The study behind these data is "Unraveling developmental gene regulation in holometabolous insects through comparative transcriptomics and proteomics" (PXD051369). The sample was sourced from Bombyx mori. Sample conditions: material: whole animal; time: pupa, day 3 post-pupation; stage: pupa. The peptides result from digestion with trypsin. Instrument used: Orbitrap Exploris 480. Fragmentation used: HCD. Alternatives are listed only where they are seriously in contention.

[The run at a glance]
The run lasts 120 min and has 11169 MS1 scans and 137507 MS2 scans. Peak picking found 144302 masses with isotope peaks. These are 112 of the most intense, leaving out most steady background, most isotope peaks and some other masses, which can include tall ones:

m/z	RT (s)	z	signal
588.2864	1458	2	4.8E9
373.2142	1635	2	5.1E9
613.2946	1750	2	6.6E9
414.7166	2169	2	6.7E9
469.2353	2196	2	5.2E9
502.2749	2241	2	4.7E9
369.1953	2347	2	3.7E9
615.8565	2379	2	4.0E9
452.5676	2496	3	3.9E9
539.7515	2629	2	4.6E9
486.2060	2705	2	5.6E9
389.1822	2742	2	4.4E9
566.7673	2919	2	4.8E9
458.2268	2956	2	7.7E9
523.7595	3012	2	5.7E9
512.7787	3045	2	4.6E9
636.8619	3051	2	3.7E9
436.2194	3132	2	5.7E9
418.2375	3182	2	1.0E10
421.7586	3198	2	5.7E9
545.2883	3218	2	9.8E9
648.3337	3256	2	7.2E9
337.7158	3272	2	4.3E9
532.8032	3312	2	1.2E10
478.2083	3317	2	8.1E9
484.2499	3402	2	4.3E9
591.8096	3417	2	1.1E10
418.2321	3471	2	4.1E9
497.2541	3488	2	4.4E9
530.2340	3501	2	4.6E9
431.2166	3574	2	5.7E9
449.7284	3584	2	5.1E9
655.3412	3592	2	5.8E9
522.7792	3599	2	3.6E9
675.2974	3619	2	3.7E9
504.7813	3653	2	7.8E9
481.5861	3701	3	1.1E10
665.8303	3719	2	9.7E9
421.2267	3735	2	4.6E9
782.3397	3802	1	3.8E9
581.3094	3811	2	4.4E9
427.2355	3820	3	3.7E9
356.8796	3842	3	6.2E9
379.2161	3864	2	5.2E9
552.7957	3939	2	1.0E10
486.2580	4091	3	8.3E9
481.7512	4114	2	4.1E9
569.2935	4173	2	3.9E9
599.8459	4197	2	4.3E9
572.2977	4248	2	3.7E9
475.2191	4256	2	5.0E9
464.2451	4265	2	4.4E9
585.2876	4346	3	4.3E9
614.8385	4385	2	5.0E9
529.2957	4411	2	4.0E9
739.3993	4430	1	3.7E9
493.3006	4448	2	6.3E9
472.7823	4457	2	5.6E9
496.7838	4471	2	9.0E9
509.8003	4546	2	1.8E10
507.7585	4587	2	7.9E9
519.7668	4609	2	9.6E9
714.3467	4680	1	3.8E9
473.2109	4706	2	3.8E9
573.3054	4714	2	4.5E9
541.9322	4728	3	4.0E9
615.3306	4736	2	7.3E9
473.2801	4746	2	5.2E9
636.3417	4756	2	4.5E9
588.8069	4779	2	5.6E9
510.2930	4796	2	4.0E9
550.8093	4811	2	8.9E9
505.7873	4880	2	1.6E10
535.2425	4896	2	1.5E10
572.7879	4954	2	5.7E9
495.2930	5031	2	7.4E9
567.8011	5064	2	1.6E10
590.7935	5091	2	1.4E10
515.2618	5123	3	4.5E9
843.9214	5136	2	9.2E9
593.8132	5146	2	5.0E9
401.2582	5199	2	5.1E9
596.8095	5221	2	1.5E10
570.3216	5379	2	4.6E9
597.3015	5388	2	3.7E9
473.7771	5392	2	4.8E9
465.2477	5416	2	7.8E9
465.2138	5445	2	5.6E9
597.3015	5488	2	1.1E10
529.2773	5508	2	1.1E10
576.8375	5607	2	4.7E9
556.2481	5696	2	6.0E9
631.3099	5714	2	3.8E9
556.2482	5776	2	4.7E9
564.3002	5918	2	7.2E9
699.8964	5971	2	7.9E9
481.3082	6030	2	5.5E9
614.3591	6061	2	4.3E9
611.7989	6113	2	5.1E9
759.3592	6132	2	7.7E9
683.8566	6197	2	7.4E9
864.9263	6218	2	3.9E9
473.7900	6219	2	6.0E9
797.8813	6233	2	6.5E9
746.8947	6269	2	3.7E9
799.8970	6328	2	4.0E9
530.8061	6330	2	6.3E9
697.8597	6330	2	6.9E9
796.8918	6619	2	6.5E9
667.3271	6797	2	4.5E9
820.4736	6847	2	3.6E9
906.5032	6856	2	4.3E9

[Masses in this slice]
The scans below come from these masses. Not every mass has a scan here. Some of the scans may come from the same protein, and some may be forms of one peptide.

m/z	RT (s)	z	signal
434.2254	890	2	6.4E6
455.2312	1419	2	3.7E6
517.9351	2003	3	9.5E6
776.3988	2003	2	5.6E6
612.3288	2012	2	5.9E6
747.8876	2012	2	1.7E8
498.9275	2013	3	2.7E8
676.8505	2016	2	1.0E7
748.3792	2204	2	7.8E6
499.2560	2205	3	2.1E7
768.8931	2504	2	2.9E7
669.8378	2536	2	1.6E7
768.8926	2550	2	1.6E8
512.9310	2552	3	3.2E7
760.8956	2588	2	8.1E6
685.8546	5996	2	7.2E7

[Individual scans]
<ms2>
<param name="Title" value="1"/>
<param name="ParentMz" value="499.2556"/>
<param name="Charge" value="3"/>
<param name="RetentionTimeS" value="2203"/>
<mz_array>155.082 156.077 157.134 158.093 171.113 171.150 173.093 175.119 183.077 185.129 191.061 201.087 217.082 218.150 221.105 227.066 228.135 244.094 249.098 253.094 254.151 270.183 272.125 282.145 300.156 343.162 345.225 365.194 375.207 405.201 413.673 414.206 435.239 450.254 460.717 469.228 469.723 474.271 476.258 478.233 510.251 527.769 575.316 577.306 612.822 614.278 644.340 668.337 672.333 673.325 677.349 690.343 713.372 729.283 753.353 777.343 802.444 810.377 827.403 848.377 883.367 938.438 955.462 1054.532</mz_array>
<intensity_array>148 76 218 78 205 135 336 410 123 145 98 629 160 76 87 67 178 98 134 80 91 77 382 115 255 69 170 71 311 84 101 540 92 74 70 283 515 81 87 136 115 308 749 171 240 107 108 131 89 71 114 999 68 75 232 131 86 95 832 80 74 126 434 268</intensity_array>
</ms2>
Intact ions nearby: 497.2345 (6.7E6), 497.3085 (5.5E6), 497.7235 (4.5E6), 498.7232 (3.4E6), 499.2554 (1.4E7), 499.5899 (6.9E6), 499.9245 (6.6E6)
Putative peptide: AAEAVVQHN(deam)TEAVR [99%]
Peak labels: y1 = 175.119 | y3 = 345.225 | y4 = 474.271 | y5 = 575.316 | y6 = 690.343 | y7 = 827.403 | y7(2+) = 414.206 | y8 = 955.462 | y8(2+) = 478.233 | y9 = 1054.532 | y9(2+) = 527.769 | y10(2+) = 577.306 | y11(2+) = 612.822 | y12(2+) = 677.349 | b3 = 272.125 | b4 = 343.162 | y1-17 = 158.093 | y6-18 = 672.333 | y7-17 = 810.377 | y7-18(2+) = 405.201 | y8-17 = 938.438 | y8-18(2+) = 469.228 | y8-17(2+) = 469.723 | y12-18(2+) = 668.337 | internal AV = 171.113 | internal AE-28 = 173.093 | internal AE-18 = 183.077 | internal AE = 201.087 | internal N(deam)T = 217.082 | internal VQ = 228.135 | internal HN(deam) = 253.094 | internal AVV = 270.183 | internal EAV-18 = 282.145 | internal EAV = 300.156 | internal VQH = 365.194

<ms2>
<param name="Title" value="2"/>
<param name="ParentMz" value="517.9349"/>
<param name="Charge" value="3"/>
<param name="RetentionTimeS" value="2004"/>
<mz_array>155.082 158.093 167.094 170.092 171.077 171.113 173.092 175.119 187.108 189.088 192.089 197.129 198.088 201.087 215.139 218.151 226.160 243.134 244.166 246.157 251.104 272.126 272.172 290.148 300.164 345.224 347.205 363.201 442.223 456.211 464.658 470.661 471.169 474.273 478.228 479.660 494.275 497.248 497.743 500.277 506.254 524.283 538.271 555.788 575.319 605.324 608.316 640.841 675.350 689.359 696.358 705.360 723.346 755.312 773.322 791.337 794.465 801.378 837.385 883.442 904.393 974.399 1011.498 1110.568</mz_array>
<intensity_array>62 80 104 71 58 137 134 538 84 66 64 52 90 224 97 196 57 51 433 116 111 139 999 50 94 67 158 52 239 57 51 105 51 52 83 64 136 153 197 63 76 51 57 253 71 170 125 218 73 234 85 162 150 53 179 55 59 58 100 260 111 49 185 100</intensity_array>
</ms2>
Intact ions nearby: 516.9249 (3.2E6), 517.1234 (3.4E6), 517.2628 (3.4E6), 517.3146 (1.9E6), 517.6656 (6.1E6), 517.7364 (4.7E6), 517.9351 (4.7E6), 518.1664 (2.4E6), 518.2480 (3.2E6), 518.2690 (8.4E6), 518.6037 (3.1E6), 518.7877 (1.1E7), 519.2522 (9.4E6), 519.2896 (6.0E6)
Compared with scan 1, the neutral mass is about 56.04 Da heavier. Shared peaks include that scan's b3, y1, y3, y4 and y5. Moved by the same mass, divided by the ion's charge: that scan's y7 to 883.442, y8 to 1011.498, y8(2+) to 506.254, y9 to 1110.568, y9(2+) to 555.788.
Putative peptide: AAEAVVQH(cam)NTEAVR [90%]
Peak labels: y1 = 175.119 | y3 = 345.224 | y4 = 474.273 | y5 = 575.319 | y6 = 689.359 | y7 = 883.442 | y8 = 1011.498 | y8(2+) = 506.254 | y9 = 1110.568 | y9(2+) = 555.788 | y10(2+) = 605.324 | y11(2+) = 640.841 | y12(2+) = 705.360 | b3 = 272.126 | y1-17 = 158.093 | y8-18(2+) = 497.248 | y8-17(2+) = 497.743 | y12-18(2+) = 696.358

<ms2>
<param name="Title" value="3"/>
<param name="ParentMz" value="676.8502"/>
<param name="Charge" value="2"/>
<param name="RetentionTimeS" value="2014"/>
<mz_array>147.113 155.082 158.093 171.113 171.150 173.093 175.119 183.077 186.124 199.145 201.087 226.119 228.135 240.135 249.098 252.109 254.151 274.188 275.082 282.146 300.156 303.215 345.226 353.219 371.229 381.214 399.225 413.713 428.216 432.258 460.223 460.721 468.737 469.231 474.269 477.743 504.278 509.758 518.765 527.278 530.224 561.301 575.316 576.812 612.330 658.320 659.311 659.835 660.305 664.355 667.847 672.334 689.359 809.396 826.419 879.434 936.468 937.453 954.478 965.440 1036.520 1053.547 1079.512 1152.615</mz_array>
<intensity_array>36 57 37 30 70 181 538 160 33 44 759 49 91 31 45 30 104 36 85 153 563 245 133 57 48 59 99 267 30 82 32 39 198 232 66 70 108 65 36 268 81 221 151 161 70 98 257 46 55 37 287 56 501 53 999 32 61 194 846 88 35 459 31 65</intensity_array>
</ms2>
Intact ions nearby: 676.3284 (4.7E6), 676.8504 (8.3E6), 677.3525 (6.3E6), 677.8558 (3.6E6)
Compared with scan 2, the neutral mass is about 199.10 Da lighter. The peaks in common include that scan's y1, y3, y4, y5 and y6.
Putative peptide: EAVVQHNTEAVR [99%]
Peak labels: y1 = 175.119 | y2 = 274.188 | y3 = 345.226 | y4 = 474.269 | y5 = 575.316 | y6 = 689.359 | y7 = 826.419 | y7(2+) = 413.713 | y8 = 954.478 | y8(2+) = 477.743 | y9 = 1053.547 | y10 = 1152.615 | y10(2+) = 576.812 | y11(2+) = 612.330 | b2 = 201.087 | b3 = 300.156 | b4 = 399.225 | b8 = 879.434 | b10 = 1079.512 | y1-17 = 158.093 | y6-17 = 672.334 | y7-17 = 809.396 | y8-18 = 936.468 | y8-17 = 937.453 | y8-18(2+) = 468.737 | y8-17(2+) = 469.231 | y9-17 = 1036.520 | y9-17(2+) = 518.765 | b2-18 = 183.077 | b3-18 = 282.146 | b4-18 = 381.214 | a2 = 173.093 | a4 = 371.229 | parent-18(2+) = 667.847 | internal AV = 171.113 | internal VV-28 = 171.150 | internal VV = 199.145 | internal VQ = 228.135 | internal HN = 252.109

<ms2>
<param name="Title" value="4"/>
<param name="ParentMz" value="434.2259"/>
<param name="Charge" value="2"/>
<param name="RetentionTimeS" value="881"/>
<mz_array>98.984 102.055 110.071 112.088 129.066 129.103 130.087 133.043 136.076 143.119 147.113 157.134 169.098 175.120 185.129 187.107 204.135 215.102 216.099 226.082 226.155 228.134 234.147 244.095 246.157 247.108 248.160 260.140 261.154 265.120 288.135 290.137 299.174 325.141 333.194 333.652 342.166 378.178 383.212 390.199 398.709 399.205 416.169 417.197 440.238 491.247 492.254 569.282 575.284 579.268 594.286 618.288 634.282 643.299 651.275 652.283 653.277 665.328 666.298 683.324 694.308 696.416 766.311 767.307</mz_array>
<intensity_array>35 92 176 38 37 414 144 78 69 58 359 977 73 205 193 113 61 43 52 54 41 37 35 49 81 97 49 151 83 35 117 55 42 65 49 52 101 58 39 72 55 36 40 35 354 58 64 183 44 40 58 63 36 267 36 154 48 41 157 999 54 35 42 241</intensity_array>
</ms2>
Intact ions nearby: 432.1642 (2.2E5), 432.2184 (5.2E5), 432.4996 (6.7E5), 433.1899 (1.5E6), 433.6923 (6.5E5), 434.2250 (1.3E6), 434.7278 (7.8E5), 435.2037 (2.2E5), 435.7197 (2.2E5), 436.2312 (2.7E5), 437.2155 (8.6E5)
Putative peptide: AINEGHAR [99%]
Peak labels: y1 = 175.120 | y2 = 246.157 | y3 = 383.212 | y4 = 440.238 | y5 = 569.282 | y6 = 683.324 | y6(2+) = 342.166 | y7(2+) = 398.709 | b2 = 185.129 | b3 = 299.174 | y6-17 = 666.298 | y6-17(2+) = 333.652 | y7-17(2+) = 390.199 | a2 = 157.134 | internal NE-28 = 216.099 | internal NE-18 = 226.082 | internal IN = 228.134 | internal NE = 244.095 | imm(E) = 102.055 | imm(H) = 110.071 | imm(R-17) = 112.088

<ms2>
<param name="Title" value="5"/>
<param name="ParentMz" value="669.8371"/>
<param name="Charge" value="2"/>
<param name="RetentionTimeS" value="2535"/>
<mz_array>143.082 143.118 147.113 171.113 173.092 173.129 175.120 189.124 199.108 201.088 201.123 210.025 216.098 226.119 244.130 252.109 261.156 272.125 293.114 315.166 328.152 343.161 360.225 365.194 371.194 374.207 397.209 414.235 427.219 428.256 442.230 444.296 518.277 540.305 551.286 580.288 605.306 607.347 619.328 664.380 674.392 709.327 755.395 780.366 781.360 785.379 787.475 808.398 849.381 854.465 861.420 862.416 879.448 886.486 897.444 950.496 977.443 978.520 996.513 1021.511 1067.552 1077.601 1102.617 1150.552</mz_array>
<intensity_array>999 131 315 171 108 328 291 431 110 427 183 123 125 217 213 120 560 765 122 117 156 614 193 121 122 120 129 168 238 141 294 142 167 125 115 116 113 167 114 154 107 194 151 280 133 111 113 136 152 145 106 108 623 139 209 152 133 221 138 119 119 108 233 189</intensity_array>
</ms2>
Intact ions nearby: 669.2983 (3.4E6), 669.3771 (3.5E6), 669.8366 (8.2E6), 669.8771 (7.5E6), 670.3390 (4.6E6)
Compared with scan 1, the neutral mass is about 157.09 Da lighter. The peaks in common include scan 1's b3 and b4. Shifted by that mass: that scan's y9 to 897.444 (y8 here).
Putative peptide: AAEAVVQHNTEAV [99%]
Peak labels: y2 = 189.124 | y8 = 897.444 | y9 = 996.513 | y10 = 1067.552 | b2 = 143.082 | b3 = 272.125 | b4 = 343.161 | b5 = 442.230 | b10 = 1021.511 | b11 = 1150.552 | y2-18 = 171.113 | y7-18 = 780.366 | a3 = 244.130 | a4 = 315.166 | a5 = 414.235 | internal VQH = 365.194 | internal AEAV = 371.194

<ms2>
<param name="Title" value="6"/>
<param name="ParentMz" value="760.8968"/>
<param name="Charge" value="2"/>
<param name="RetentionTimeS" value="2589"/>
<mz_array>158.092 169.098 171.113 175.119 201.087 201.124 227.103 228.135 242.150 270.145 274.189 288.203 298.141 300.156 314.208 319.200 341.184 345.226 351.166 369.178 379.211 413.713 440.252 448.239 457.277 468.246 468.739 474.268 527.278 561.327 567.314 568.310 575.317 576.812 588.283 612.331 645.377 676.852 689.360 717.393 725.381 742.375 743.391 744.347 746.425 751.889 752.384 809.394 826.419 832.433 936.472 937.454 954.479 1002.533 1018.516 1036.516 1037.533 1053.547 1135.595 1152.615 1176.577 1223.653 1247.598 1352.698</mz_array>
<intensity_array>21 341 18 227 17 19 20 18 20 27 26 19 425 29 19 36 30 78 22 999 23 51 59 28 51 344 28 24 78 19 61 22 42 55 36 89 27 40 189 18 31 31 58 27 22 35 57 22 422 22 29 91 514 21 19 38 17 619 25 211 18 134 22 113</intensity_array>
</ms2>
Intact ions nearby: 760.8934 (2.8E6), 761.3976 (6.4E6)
Relative to scan 2, this peptide measures about 31.00 Da lighter. The peaks in common include scan 2's y1, y3, y4, y5 and y6.
Putative peptide: (+26)-AAEAVVQHNTEAVR [80%]
Peak labels: y1 = 175.119 | y2 = 274.189 | y3 = 345.226 | y4 = 474.268 | y5 = 575.317 | y6 = 689.360 | y7 = 826.419 | y7(2+) = 413.713 | y8 = 954.479 | y9 = 1053.547 | y9(2+) = 527.278 | y10 = 1152.615 | y10(2+) = 576.812 | y11 = 1223.653 | y11(2+) = 612.331 | y12 = 1352.698 | y12(2+) = 676.852 | b2 = 169.098 | b3 = 298.141 | b4 = 369.178 | b5 = 468.246 | b6 = 567.314 | b8 = 832.433 | b11 = 1176.577 | b12 = 1247.598 | y1-17 = 158.092 | y7-17 = 809.394 | y8-18 = 936.472 | y8-17 = 937.454 | y8-18(2+) = 468.739 | y9-17 = 1036.516 | y10-17 = 1135.595 | b4-18 = 351.166 | a3 = 270.145 | a4 = 341.184 | a5 = 440.252 | parent-18(2+) = 751.889 | parent-17(2+) = 752.384 | internal AV = 171.113 | internal AE = 201.087 | internal VQ = 228.135 | internal EAV = 300.156

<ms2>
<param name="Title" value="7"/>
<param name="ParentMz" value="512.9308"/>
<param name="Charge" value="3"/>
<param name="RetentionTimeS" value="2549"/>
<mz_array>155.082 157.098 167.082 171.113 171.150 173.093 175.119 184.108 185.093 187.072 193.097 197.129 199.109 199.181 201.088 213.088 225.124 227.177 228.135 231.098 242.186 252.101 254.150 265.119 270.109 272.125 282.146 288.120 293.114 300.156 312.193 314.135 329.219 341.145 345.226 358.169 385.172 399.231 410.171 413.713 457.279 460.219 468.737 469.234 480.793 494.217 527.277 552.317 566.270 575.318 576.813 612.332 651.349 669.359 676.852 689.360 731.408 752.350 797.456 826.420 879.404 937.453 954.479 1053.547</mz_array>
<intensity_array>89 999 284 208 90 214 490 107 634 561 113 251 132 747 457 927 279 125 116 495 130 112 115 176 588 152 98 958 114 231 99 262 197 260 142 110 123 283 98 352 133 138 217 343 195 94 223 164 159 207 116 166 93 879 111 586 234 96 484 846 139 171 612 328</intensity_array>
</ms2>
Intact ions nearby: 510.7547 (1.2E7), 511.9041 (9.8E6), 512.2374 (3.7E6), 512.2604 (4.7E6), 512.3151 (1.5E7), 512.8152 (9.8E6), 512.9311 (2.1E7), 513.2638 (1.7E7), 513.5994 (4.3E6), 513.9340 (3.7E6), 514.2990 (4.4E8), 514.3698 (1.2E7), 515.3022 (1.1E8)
Compared with scan 2, the neutral mass is about 15.01 Da lighter. Recurring here: that scan's y1, y3, y5 and y6.
Putative peptide: (ac)-AAEAVVQHNTEAVR [80%]
Peak labels: y1 = 175.119 | y3 = 345.226 | y5 = 575.318 | y6 = 689.360 | y7 = 826.420 | y7(2+) = 413.713 | y8 = 954.479 | y9 = 1053.547 | y9(2+) = 527.277 | y10(2+) = 576.813 | y11(2+) = 612.332 | y12(2+) = 676.852 | b2 = 185.093 | b3 = 314.135 | b4 = 385.172 | y8-17 = 937.453 | y8-18(2+) = 468.737 | y8-17(2+) = 469.234 | b2-18 = 167.082 | a2 = 157.098 | internal AEA = 272.125 | internal EAV-18 = 282.146 | internal EAV = 300.156

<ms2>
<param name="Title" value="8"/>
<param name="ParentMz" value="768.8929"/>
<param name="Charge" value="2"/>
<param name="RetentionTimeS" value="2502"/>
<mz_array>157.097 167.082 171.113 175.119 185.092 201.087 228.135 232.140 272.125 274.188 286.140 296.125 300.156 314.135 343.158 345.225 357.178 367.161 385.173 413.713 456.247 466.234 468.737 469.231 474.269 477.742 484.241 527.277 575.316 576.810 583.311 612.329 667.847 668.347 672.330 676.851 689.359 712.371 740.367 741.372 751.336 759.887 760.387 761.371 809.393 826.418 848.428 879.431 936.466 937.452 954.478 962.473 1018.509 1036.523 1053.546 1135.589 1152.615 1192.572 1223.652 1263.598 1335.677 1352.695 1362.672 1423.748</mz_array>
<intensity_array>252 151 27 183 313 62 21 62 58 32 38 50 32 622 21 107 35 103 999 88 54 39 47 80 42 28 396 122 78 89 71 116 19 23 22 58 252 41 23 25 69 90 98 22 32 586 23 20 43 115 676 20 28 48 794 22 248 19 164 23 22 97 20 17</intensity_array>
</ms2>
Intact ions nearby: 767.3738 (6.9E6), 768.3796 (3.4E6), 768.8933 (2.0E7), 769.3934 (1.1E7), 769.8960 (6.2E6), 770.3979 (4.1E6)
Compared with scan 2, this peptide measures about 15.01 Da lighter. Shared peaks include scan 2's y1, y3, y4, y5 and y6.
Putative peptide: (ac)-AAEAVVQHNTEAVR [85%]
Peak labels: y1 = 175.119 | y2 = 274.188 | y3 = 345.225 | y4 = 474.269 | y5 = 575.316 | y6 = 689.359 | y7 = 826.418 | y7(2+) = 413.713 | y8 = 954.478 | y8(2+) = 477.742 | y9 = 1053.546 | y9(2+) = 527.277 | y10 = 1152.615 | y10(2+) = 576.810 | y11 = 1223.652 | y11(2+) = 612.329 | y12 = 1352.695 | y12(2+) = 676.851 | y13(2+) = 712.371 | b2 = 185.092 | b3 = 314.135 | b4 = 385.173 | b5 = 484.241 | b6 = 583.311 | b8 = 848.428 | b9 = 962.473 | b11 = 1192.572 | b12 = 1263.598 | b13 = 1362.672 | y6-17 = 672.330 | y7-17 = 809.393 | y8-18 = 936.466 | y8-17 = 937.452 | y8-18(2+) = 468.737 | y8-17(2+) = 469.231 | y9-17 = 1036.523 | y10-17 = 1135.589 | y12-17 = 1335.677 | y12-18(2+) = 667.847 | b2-18 = 167.082 | b3-18 = 296.125 | b4-18 = 367.161 | b5-18 = 466.234 | a2 = 157.097 | a3 = 286.140 | a4 = 357.178 | a5 = 456.247 | parent-18(2+) = 759.887 | parent-17(2+) = 760.387 | internal AV = 171.113 | internal AE = 201.087 | internal VQ = 228.135 | internal AEA = 272.125 | internal EAV = 300.156 | y12-18(2+) iso1 = 668.347

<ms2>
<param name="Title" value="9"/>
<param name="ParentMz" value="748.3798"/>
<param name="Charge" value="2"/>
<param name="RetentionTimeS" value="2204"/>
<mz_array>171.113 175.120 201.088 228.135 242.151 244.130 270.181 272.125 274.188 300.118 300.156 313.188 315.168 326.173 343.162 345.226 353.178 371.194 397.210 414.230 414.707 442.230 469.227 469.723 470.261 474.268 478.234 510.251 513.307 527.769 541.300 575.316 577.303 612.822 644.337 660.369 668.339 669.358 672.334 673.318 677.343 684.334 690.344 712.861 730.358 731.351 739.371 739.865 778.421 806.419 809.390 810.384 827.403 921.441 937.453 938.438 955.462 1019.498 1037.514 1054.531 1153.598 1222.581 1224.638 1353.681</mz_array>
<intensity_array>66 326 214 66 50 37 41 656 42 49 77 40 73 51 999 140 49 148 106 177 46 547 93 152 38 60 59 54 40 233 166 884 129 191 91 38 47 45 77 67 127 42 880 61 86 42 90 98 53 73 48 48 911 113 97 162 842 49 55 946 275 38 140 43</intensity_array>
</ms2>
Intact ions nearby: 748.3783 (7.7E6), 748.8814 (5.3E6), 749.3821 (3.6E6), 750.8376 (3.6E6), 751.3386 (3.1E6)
The same neutral mass as scan 1, in a different charge state and at about the same time. Recurring here: that scan's y7, y8, y8(2+), y9, y9(2+), y10(2+), y11(2+) and y12(2+).
Putative peptide: AAEAVVQHN(deam)TEAVR [99%]
Peak labels: y1 = 175.120 | y2 = 274.188 | y3 = 345.226 | y4 = 474.268 | y5 = 575.316 | y6 = 690.344 | y7 = 827.403 | y8 = 955.462 | y8(2+) = 478.234 | y9 = 1054.531 | y9(2+) = 527.769 | y10 = 1153.598 | y10(2+) = 577.303 | y11 = 1224.638 | y11(2+) = 612.822 | y12 = 1353.681 | y12(2+) = 677.343 | y13(2+) = 712.861 | b3 = 272.125 | b4 = 343.162 | b5 = 442.230 | b6 = 541.300 | b7 = 669.358 | b8 = 806.419 | b9 = 921.441 | b12 = 1222.581 | y6-18 = 672.334 | y6-17 = 673.318 | y7-18 = 809.390 | y7-17 = 810.384 | y8-18 = 937.453 | y8-17 = 938.438 | y8-18(2+) = 469.227 | y8-17(2+) = 469.723 | y12-18(2+) = 668.339 | a3 = 244.130 | a4 = 315.168 | a6 = 513.307 | a8 = 778.421 | parent-18(2+) = 739.371 | parent-17(2+) = 739.865 | internal AV = 171.113 | internal AE = 201.088 | internal VQ = 228.135 | internal AVV = 270.181 | internal EAV = 300.156 | internal AEAV = 371.194

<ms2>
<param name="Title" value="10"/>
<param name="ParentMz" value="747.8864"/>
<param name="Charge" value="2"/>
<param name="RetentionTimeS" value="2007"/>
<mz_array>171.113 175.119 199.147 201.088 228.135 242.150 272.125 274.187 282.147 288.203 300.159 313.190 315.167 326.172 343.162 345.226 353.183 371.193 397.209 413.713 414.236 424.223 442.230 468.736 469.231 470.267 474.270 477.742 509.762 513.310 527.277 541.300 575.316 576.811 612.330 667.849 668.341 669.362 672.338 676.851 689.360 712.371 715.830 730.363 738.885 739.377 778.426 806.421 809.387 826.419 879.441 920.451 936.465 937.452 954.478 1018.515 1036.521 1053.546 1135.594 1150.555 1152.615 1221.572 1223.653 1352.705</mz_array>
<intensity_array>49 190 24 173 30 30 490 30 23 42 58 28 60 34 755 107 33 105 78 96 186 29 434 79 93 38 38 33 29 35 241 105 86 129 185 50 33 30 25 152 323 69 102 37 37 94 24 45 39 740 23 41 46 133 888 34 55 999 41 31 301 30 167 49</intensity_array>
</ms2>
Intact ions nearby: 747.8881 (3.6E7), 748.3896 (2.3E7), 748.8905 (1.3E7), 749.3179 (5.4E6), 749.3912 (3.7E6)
Compared with scan 2, this peptide measures about 57.02 Da lighter. The peaks in common include scan 2's b3, y1, y3, y4, y5 and y6. Moved by the same mass, divided by the ion's charge: that scan's y7 to 826.419, y8 to 954.478, y8(2+) to 477.742, y9 to 1053.546, y9(2+) to 527.277.
Putative peptide: AAEAVVQHNTEAVR [99%]
Peak labels: y1 = 175.119 | y2 = 274.187 | y3 = 345.226 | y4 = 474.270 | y5 = 575.316 | y6 = 689.360 | y7 = 826.419 | y7(2+) = 413.713 | y8 = 954.478 | y8(2+) = 477.742 | y9 = 1053.546 | y9(2+) = 527.277 | y10 = 1152.615 | y10(2+) = 576.811 | y11 = 1223.653 | y11(2+) = 612.330 | y12 = 1352.705 | y12(2+) = 676.851 | y13(2+) = 712.371 | b3 = 272.125 | b4 = 343.162 | b5 = 442.230 | b6 = 541.300 | b7 = 669.362 | b8 = 806.421 | b11 = 1150.555 | y6-17 = 672.338 | y7-17 = 809.387 | y8-18 = 936.465 | y8-17 = 937.452 | y8-18(2+) = 468.736 | y8-17(2+) = 469.231 | y9-17 = 1036.521 | y10-17 = 1135.594 | y12-18(2+) = 667.849 | y12-17(2+) = 668.341 | b5-18 = 424.223 | a4 = 315.167 | a5 = 414.236 | a8 = 778.426 | parent-18(2+) = 738.885 | parent-17(2+) = 739.377 | internal AV = 171.113 | internal AE = 201.088 | internal VQ = 228.135 | internal EAV-18 = 282.147 | internal EAV = 300.159 | internal AEAV = 371.193

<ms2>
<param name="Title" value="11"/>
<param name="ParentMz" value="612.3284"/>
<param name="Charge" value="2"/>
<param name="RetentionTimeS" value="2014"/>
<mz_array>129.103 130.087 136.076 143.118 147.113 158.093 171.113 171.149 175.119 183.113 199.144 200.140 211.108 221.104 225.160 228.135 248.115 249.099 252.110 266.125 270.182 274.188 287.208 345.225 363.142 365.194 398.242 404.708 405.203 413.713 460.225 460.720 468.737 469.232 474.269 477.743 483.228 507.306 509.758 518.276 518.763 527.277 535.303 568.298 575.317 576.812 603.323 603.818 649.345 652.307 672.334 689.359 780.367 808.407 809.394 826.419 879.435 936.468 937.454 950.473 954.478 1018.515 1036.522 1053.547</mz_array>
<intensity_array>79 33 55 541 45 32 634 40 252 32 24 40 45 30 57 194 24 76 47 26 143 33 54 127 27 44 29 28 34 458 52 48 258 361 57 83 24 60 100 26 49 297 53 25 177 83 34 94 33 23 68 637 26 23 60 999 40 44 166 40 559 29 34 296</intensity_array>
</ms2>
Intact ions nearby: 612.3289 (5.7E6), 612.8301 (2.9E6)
Compared with scan 3, the neutral mass is about 129.04 Da lighter. Recurring here: that scan's y5, y6, y7, y7(2+), y8, y8(2+), y9 and y10(2+). Shifted by that mass: scan 3's b3 to 171.113 (b2 here), b4 to 270.182 (b3 here), b10 to 950.473 (b9 here).
Putative peptide: AVVQHNTEAVR [99%]
Peak labels: y1 = 175.119 | y2 = 274.188 | y3 = 345.225 | y4 = 474.269 | y5 = 575.317 | y6 = 689.359 | y7 = 826.419 | y7(2+) = 413.713 | y8 = 954.478 | y8(2+) = 477.743 | y9 = 1053.547 | y9(2+) = 527.277 | y10(2+) = 576.812 | b2 = 171.113 | b3 = 270.182 | b4 = 398.242 | b5 = 535.303 | b6 = 649.345 | b8 = 879.435 | b9 = 950.473 | y1-17 = 158.093 | y6-17 = 672.334 | y7-18 = 808.407 | y7-17 = 809.394 | y7-18(2+) = 404.708 | y7-17(2+) = 405.203 | y8-18 = 936.468 | y8-17 = 937.454 | y8-18(2+) = 468.737 | y8-17(2+) = 469.232 | y9-17 = 1036.522 | y9-17(2+) = 518.763 | y10-17(2+) = 568.298 | b5-17 = 518.276 | a2 = 143.118 | a5 = 507.306 | parent-18(2+) = 603.323 | parent-17(2+) = 603.818 | internal VV-28 = 171.149 | internal VV = 199.144 | internal VQ-28 = 200.140 | internal VQ = 228.135 | internal HN = 252.110 | internal QH = 266.125 | internal VQH = 365.194

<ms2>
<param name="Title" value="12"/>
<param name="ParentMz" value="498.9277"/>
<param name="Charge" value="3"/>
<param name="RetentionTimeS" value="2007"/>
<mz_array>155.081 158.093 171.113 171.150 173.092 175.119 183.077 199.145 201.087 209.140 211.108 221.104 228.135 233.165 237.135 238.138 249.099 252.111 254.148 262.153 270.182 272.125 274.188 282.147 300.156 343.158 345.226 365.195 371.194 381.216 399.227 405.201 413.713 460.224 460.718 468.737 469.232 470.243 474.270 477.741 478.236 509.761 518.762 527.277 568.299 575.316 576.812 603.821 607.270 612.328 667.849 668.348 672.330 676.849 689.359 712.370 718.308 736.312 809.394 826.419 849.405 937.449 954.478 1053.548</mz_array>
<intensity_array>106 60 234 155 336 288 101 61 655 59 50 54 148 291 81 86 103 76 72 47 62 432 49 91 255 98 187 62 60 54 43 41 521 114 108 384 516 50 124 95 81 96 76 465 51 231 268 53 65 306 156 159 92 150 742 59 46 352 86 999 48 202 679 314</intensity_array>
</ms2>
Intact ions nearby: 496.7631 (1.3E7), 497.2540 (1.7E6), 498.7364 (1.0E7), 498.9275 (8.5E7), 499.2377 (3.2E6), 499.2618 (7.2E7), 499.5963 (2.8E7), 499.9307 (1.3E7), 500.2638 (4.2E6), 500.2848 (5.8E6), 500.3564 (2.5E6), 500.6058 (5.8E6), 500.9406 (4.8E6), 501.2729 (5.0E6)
Same neutral mass as scan 10, at another charge and at about the same time. The peaks in common include that scan's y8, y8(2+), y9, y9(2+), y10(2+), y11(2+), y12(2+) and y13(2+).
Putative peptide: AAEAVVQHNTEAVR [99%]
Peak labels: y1 = 175.119 | y2 = 274.188 | y3 = 345.226 | y4 = 474.270 | y5 = 575.316 | y6 = 689.359 | y7 = 826.419 | y7(2+) = 413.713 | y8 = 954.478 | y8(2+) = 477.741 | y9 = 1053.548 | y9(2+) = 527.277 | y10(2+) = 576.812 | y11(2+) = 612.328 | y12(2+) = 676.849 | y13(2+) = 712.370 | b3 = 272.125 | b4 = 343.158 | y1-17 = 158.093 | y6-17 = 672.330 | y7-17 = 809.394 | y7-17(2+) = 405.201 | y8-17 = 937.449 | y8-18(2+) = 468.737 | y8-17(2+) = 469.232 | y9-17(2+) = 518.762 | y10-17(2+) = 568.299 | y11-17(2+) = 603.821 | y12-18(2+) = 667.849 | internal AV = 171.113 | internal VV-28 = 171.150 | internal AE-28 = 173.092 | internal AE-18 = 183.077 | internal VV = 199.145 | internal AE = 201.087 | internal VQ = 228.135 | internal HN = 252.111 | internal AVV = 270.182 | internal EAV-18 = 282.147 | internal EAV = 300.156 | internal VQH = 365.195 | internal AEAV = 371.194 | internal EAVV = 399.227 | y12-18(2+) iso1 = 668.348

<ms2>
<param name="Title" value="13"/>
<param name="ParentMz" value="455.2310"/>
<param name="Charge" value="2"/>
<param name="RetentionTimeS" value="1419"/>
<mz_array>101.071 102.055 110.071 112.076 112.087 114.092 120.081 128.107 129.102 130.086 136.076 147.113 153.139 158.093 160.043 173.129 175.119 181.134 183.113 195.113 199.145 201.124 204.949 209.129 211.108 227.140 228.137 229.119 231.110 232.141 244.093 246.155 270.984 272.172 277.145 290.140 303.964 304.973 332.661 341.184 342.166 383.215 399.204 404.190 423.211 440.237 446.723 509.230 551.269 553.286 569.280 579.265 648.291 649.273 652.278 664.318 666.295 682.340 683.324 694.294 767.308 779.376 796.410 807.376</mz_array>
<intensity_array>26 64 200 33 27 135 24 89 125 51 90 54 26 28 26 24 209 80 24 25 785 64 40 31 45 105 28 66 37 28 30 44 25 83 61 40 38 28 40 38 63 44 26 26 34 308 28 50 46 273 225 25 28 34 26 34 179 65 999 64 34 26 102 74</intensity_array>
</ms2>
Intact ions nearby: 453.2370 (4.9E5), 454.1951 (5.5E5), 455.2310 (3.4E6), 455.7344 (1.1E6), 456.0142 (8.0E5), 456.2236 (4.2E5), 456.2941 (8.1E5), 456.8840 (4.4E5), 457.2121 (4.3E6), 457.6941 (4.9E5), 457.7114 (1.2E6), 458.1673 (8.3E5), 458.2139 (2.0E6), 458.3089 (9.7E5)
Relative to scan 4, the neutral mass is about 42.01 Da heavier. Shared peaks include that scan's y1, y2, y3, y4, y5, y6 and y6(2+). Moved by the same mass: scan 4's b2 to 227.140, b3 to 341.184.
Putative peptide: (ac)-AINEGHAR [85%]
Peak labels: y1 = 175.119 | y2 = 246.155 | y3 = 383.215 | y4 = 440.237 | y5 = 569.280 | y6 = 683.324 | y6(2+) = 342.166 | y7 = 796.410 | b2 = 227.140 | b3 = 341.184 | b6(2+) = 332.661 | y1-17 = 158.093 | y4-17 = 423.211 | y5-18 = 551.269 | y6-17 = 666.295 | y7-17 = 779.376 | b2-18 = 209.129 | b5-18 = 509.230 | a2 = 199.145 | parent-17(2+) = 446.723 | internal IN = 228.137 | internal NE = 244.093 | imm(E) = 102.055 | imm(H) = 110.071 | imm(R-17) = 112.087

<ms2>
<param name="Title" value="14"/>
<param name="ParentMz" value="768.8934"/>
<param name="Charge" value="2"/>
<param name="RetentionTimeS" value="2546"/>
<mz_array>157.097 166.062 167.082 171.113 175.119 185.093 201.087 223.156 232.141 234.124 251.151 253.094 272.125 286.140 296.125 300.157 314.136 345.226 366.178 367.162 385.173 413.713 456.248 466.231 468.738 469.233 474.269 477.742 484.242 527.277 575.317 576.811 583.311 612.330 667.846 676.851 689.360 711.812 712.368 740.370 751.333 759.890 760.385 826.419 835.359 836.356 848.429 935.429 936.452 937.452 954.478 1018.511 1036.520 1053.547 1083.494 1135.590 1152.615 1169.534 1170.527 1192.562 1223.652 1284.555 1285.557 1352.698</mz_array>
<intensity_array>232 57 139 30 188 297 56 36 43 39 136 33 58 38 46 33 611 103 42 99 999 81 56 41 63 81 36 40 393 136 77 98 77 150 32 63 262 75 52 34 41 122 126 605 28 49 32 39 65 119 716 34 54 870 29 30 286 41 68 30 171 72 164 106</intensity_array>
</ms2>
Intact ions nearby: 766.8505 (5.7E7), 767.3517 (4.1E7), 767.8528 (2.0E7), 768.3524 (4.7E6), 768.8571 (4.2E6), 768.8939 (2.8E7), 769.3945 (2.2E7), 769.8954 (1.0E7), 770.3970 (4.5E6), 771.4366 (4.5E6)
The same precursor as scan 8. Shared peaks include scan 8's y9(2+), y10, y10(2+), y11, y11(2+), y12, y12(2+) and y13(2+).
Putative peptide: (ac)-AAEAVVQHNTEAVR [85%]
Peak labels: y1 = 175.119 | y3 = 345.226 | y4 = 474.269 | y5 = 575.317 | y6 = 689.360 | y7 = 826.419 | y7(2+) = 413.713 | y8 = 954.478 | y8(2+) = 477.742 | y9 = 1053.547 | y9(2+) = 527.277 | y10 = 1152.615 | y10(2+) = 576.811 | y11 = 1223.652 | y11(2+) = 612.330 | y12 = 1352.698 | y12(2+) = 676.851 | y13(2+) = 712.368 | b2 = 185.093 | b3 = 314.136 | b4 = 385.173 | b5 = 484.242 | b6 = 583.311 | b8 = 848.429 | b11 = 1192.562 | y8-17 = 937.452 | y8-18(2+) = 468.738 | y8-17(2+) = 469.233 | y9-17 = 1036.520 | y10-17 = 1135.590 | y12-18(2+) = 667.846 | b2-18 = 167.082 | b3-18 = 296.125 | b4-18 = 367.162 | b5-18 = 466.231 | a2 = 157.097 | a3 = 286.140 | a5 = 456.248 | parent-18(2+) = 759.890 | parent-17(2+) = 760.385 | internal AV = 171.113 | internal AE = 201.087 | internal AEA = 272.125 | internal EAV = 300.157

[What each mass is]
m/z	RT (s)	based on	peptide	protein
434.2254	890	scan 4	AINEGHAR	BmorCPH4
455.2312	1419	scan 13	(ac)-AINEGHAR	BmorCPH4
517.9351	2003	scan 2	AAEAVVQH(cam)NTEAVR	BmorCPH4
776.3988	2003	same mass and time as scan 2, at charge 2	AAEAVVQH(cam)NTEAVR	BmorCPH4
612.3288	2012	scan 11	AVVQHNTEAVR	BmorCPH4
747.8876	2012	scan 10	AAEAVVQHNTEAVR	BmorCPH4
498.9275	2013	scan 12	AAEAVVQHNTEAVR	BmorCPH4
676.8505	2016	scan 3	EAVVQHNTEAVR	BmorCPH4
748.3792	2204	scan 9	AAEAVVQHN(deam)TEAVR	BmorCPH4
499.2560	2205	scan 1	AAEAVVQHN(deam)TEAVR	BmorCPH4
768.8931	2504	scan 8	(ac)-AAEAVVQHNTEAVR	BmorCPH4
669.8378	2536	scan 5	AAEAVVQHNTEAV	BmorCPH4
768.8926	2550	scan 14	(ac)-AAEAVVQHNTEAVR	BmorCPH4
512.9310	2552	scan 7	(ac)-AAEAVVQHNTEAVR (uncertain)	BmorCPH4, if the peptide is right
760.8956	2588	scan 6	(+26)-AAEAVVQHNTEAVR (uncertain)	BmorCPH4, if the peptide is right
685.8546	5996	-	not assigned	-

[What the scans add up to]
- Scans 1, 2, 3, 4, 5, 8, 9, 10, 11, 12, 13 and 14: 5 peptides of Putative cuticle protein (BmorCPH4, C0H6G0). These scans cover residues 49-70 of its 156 residues. Scans 6 and 7 may belong here too.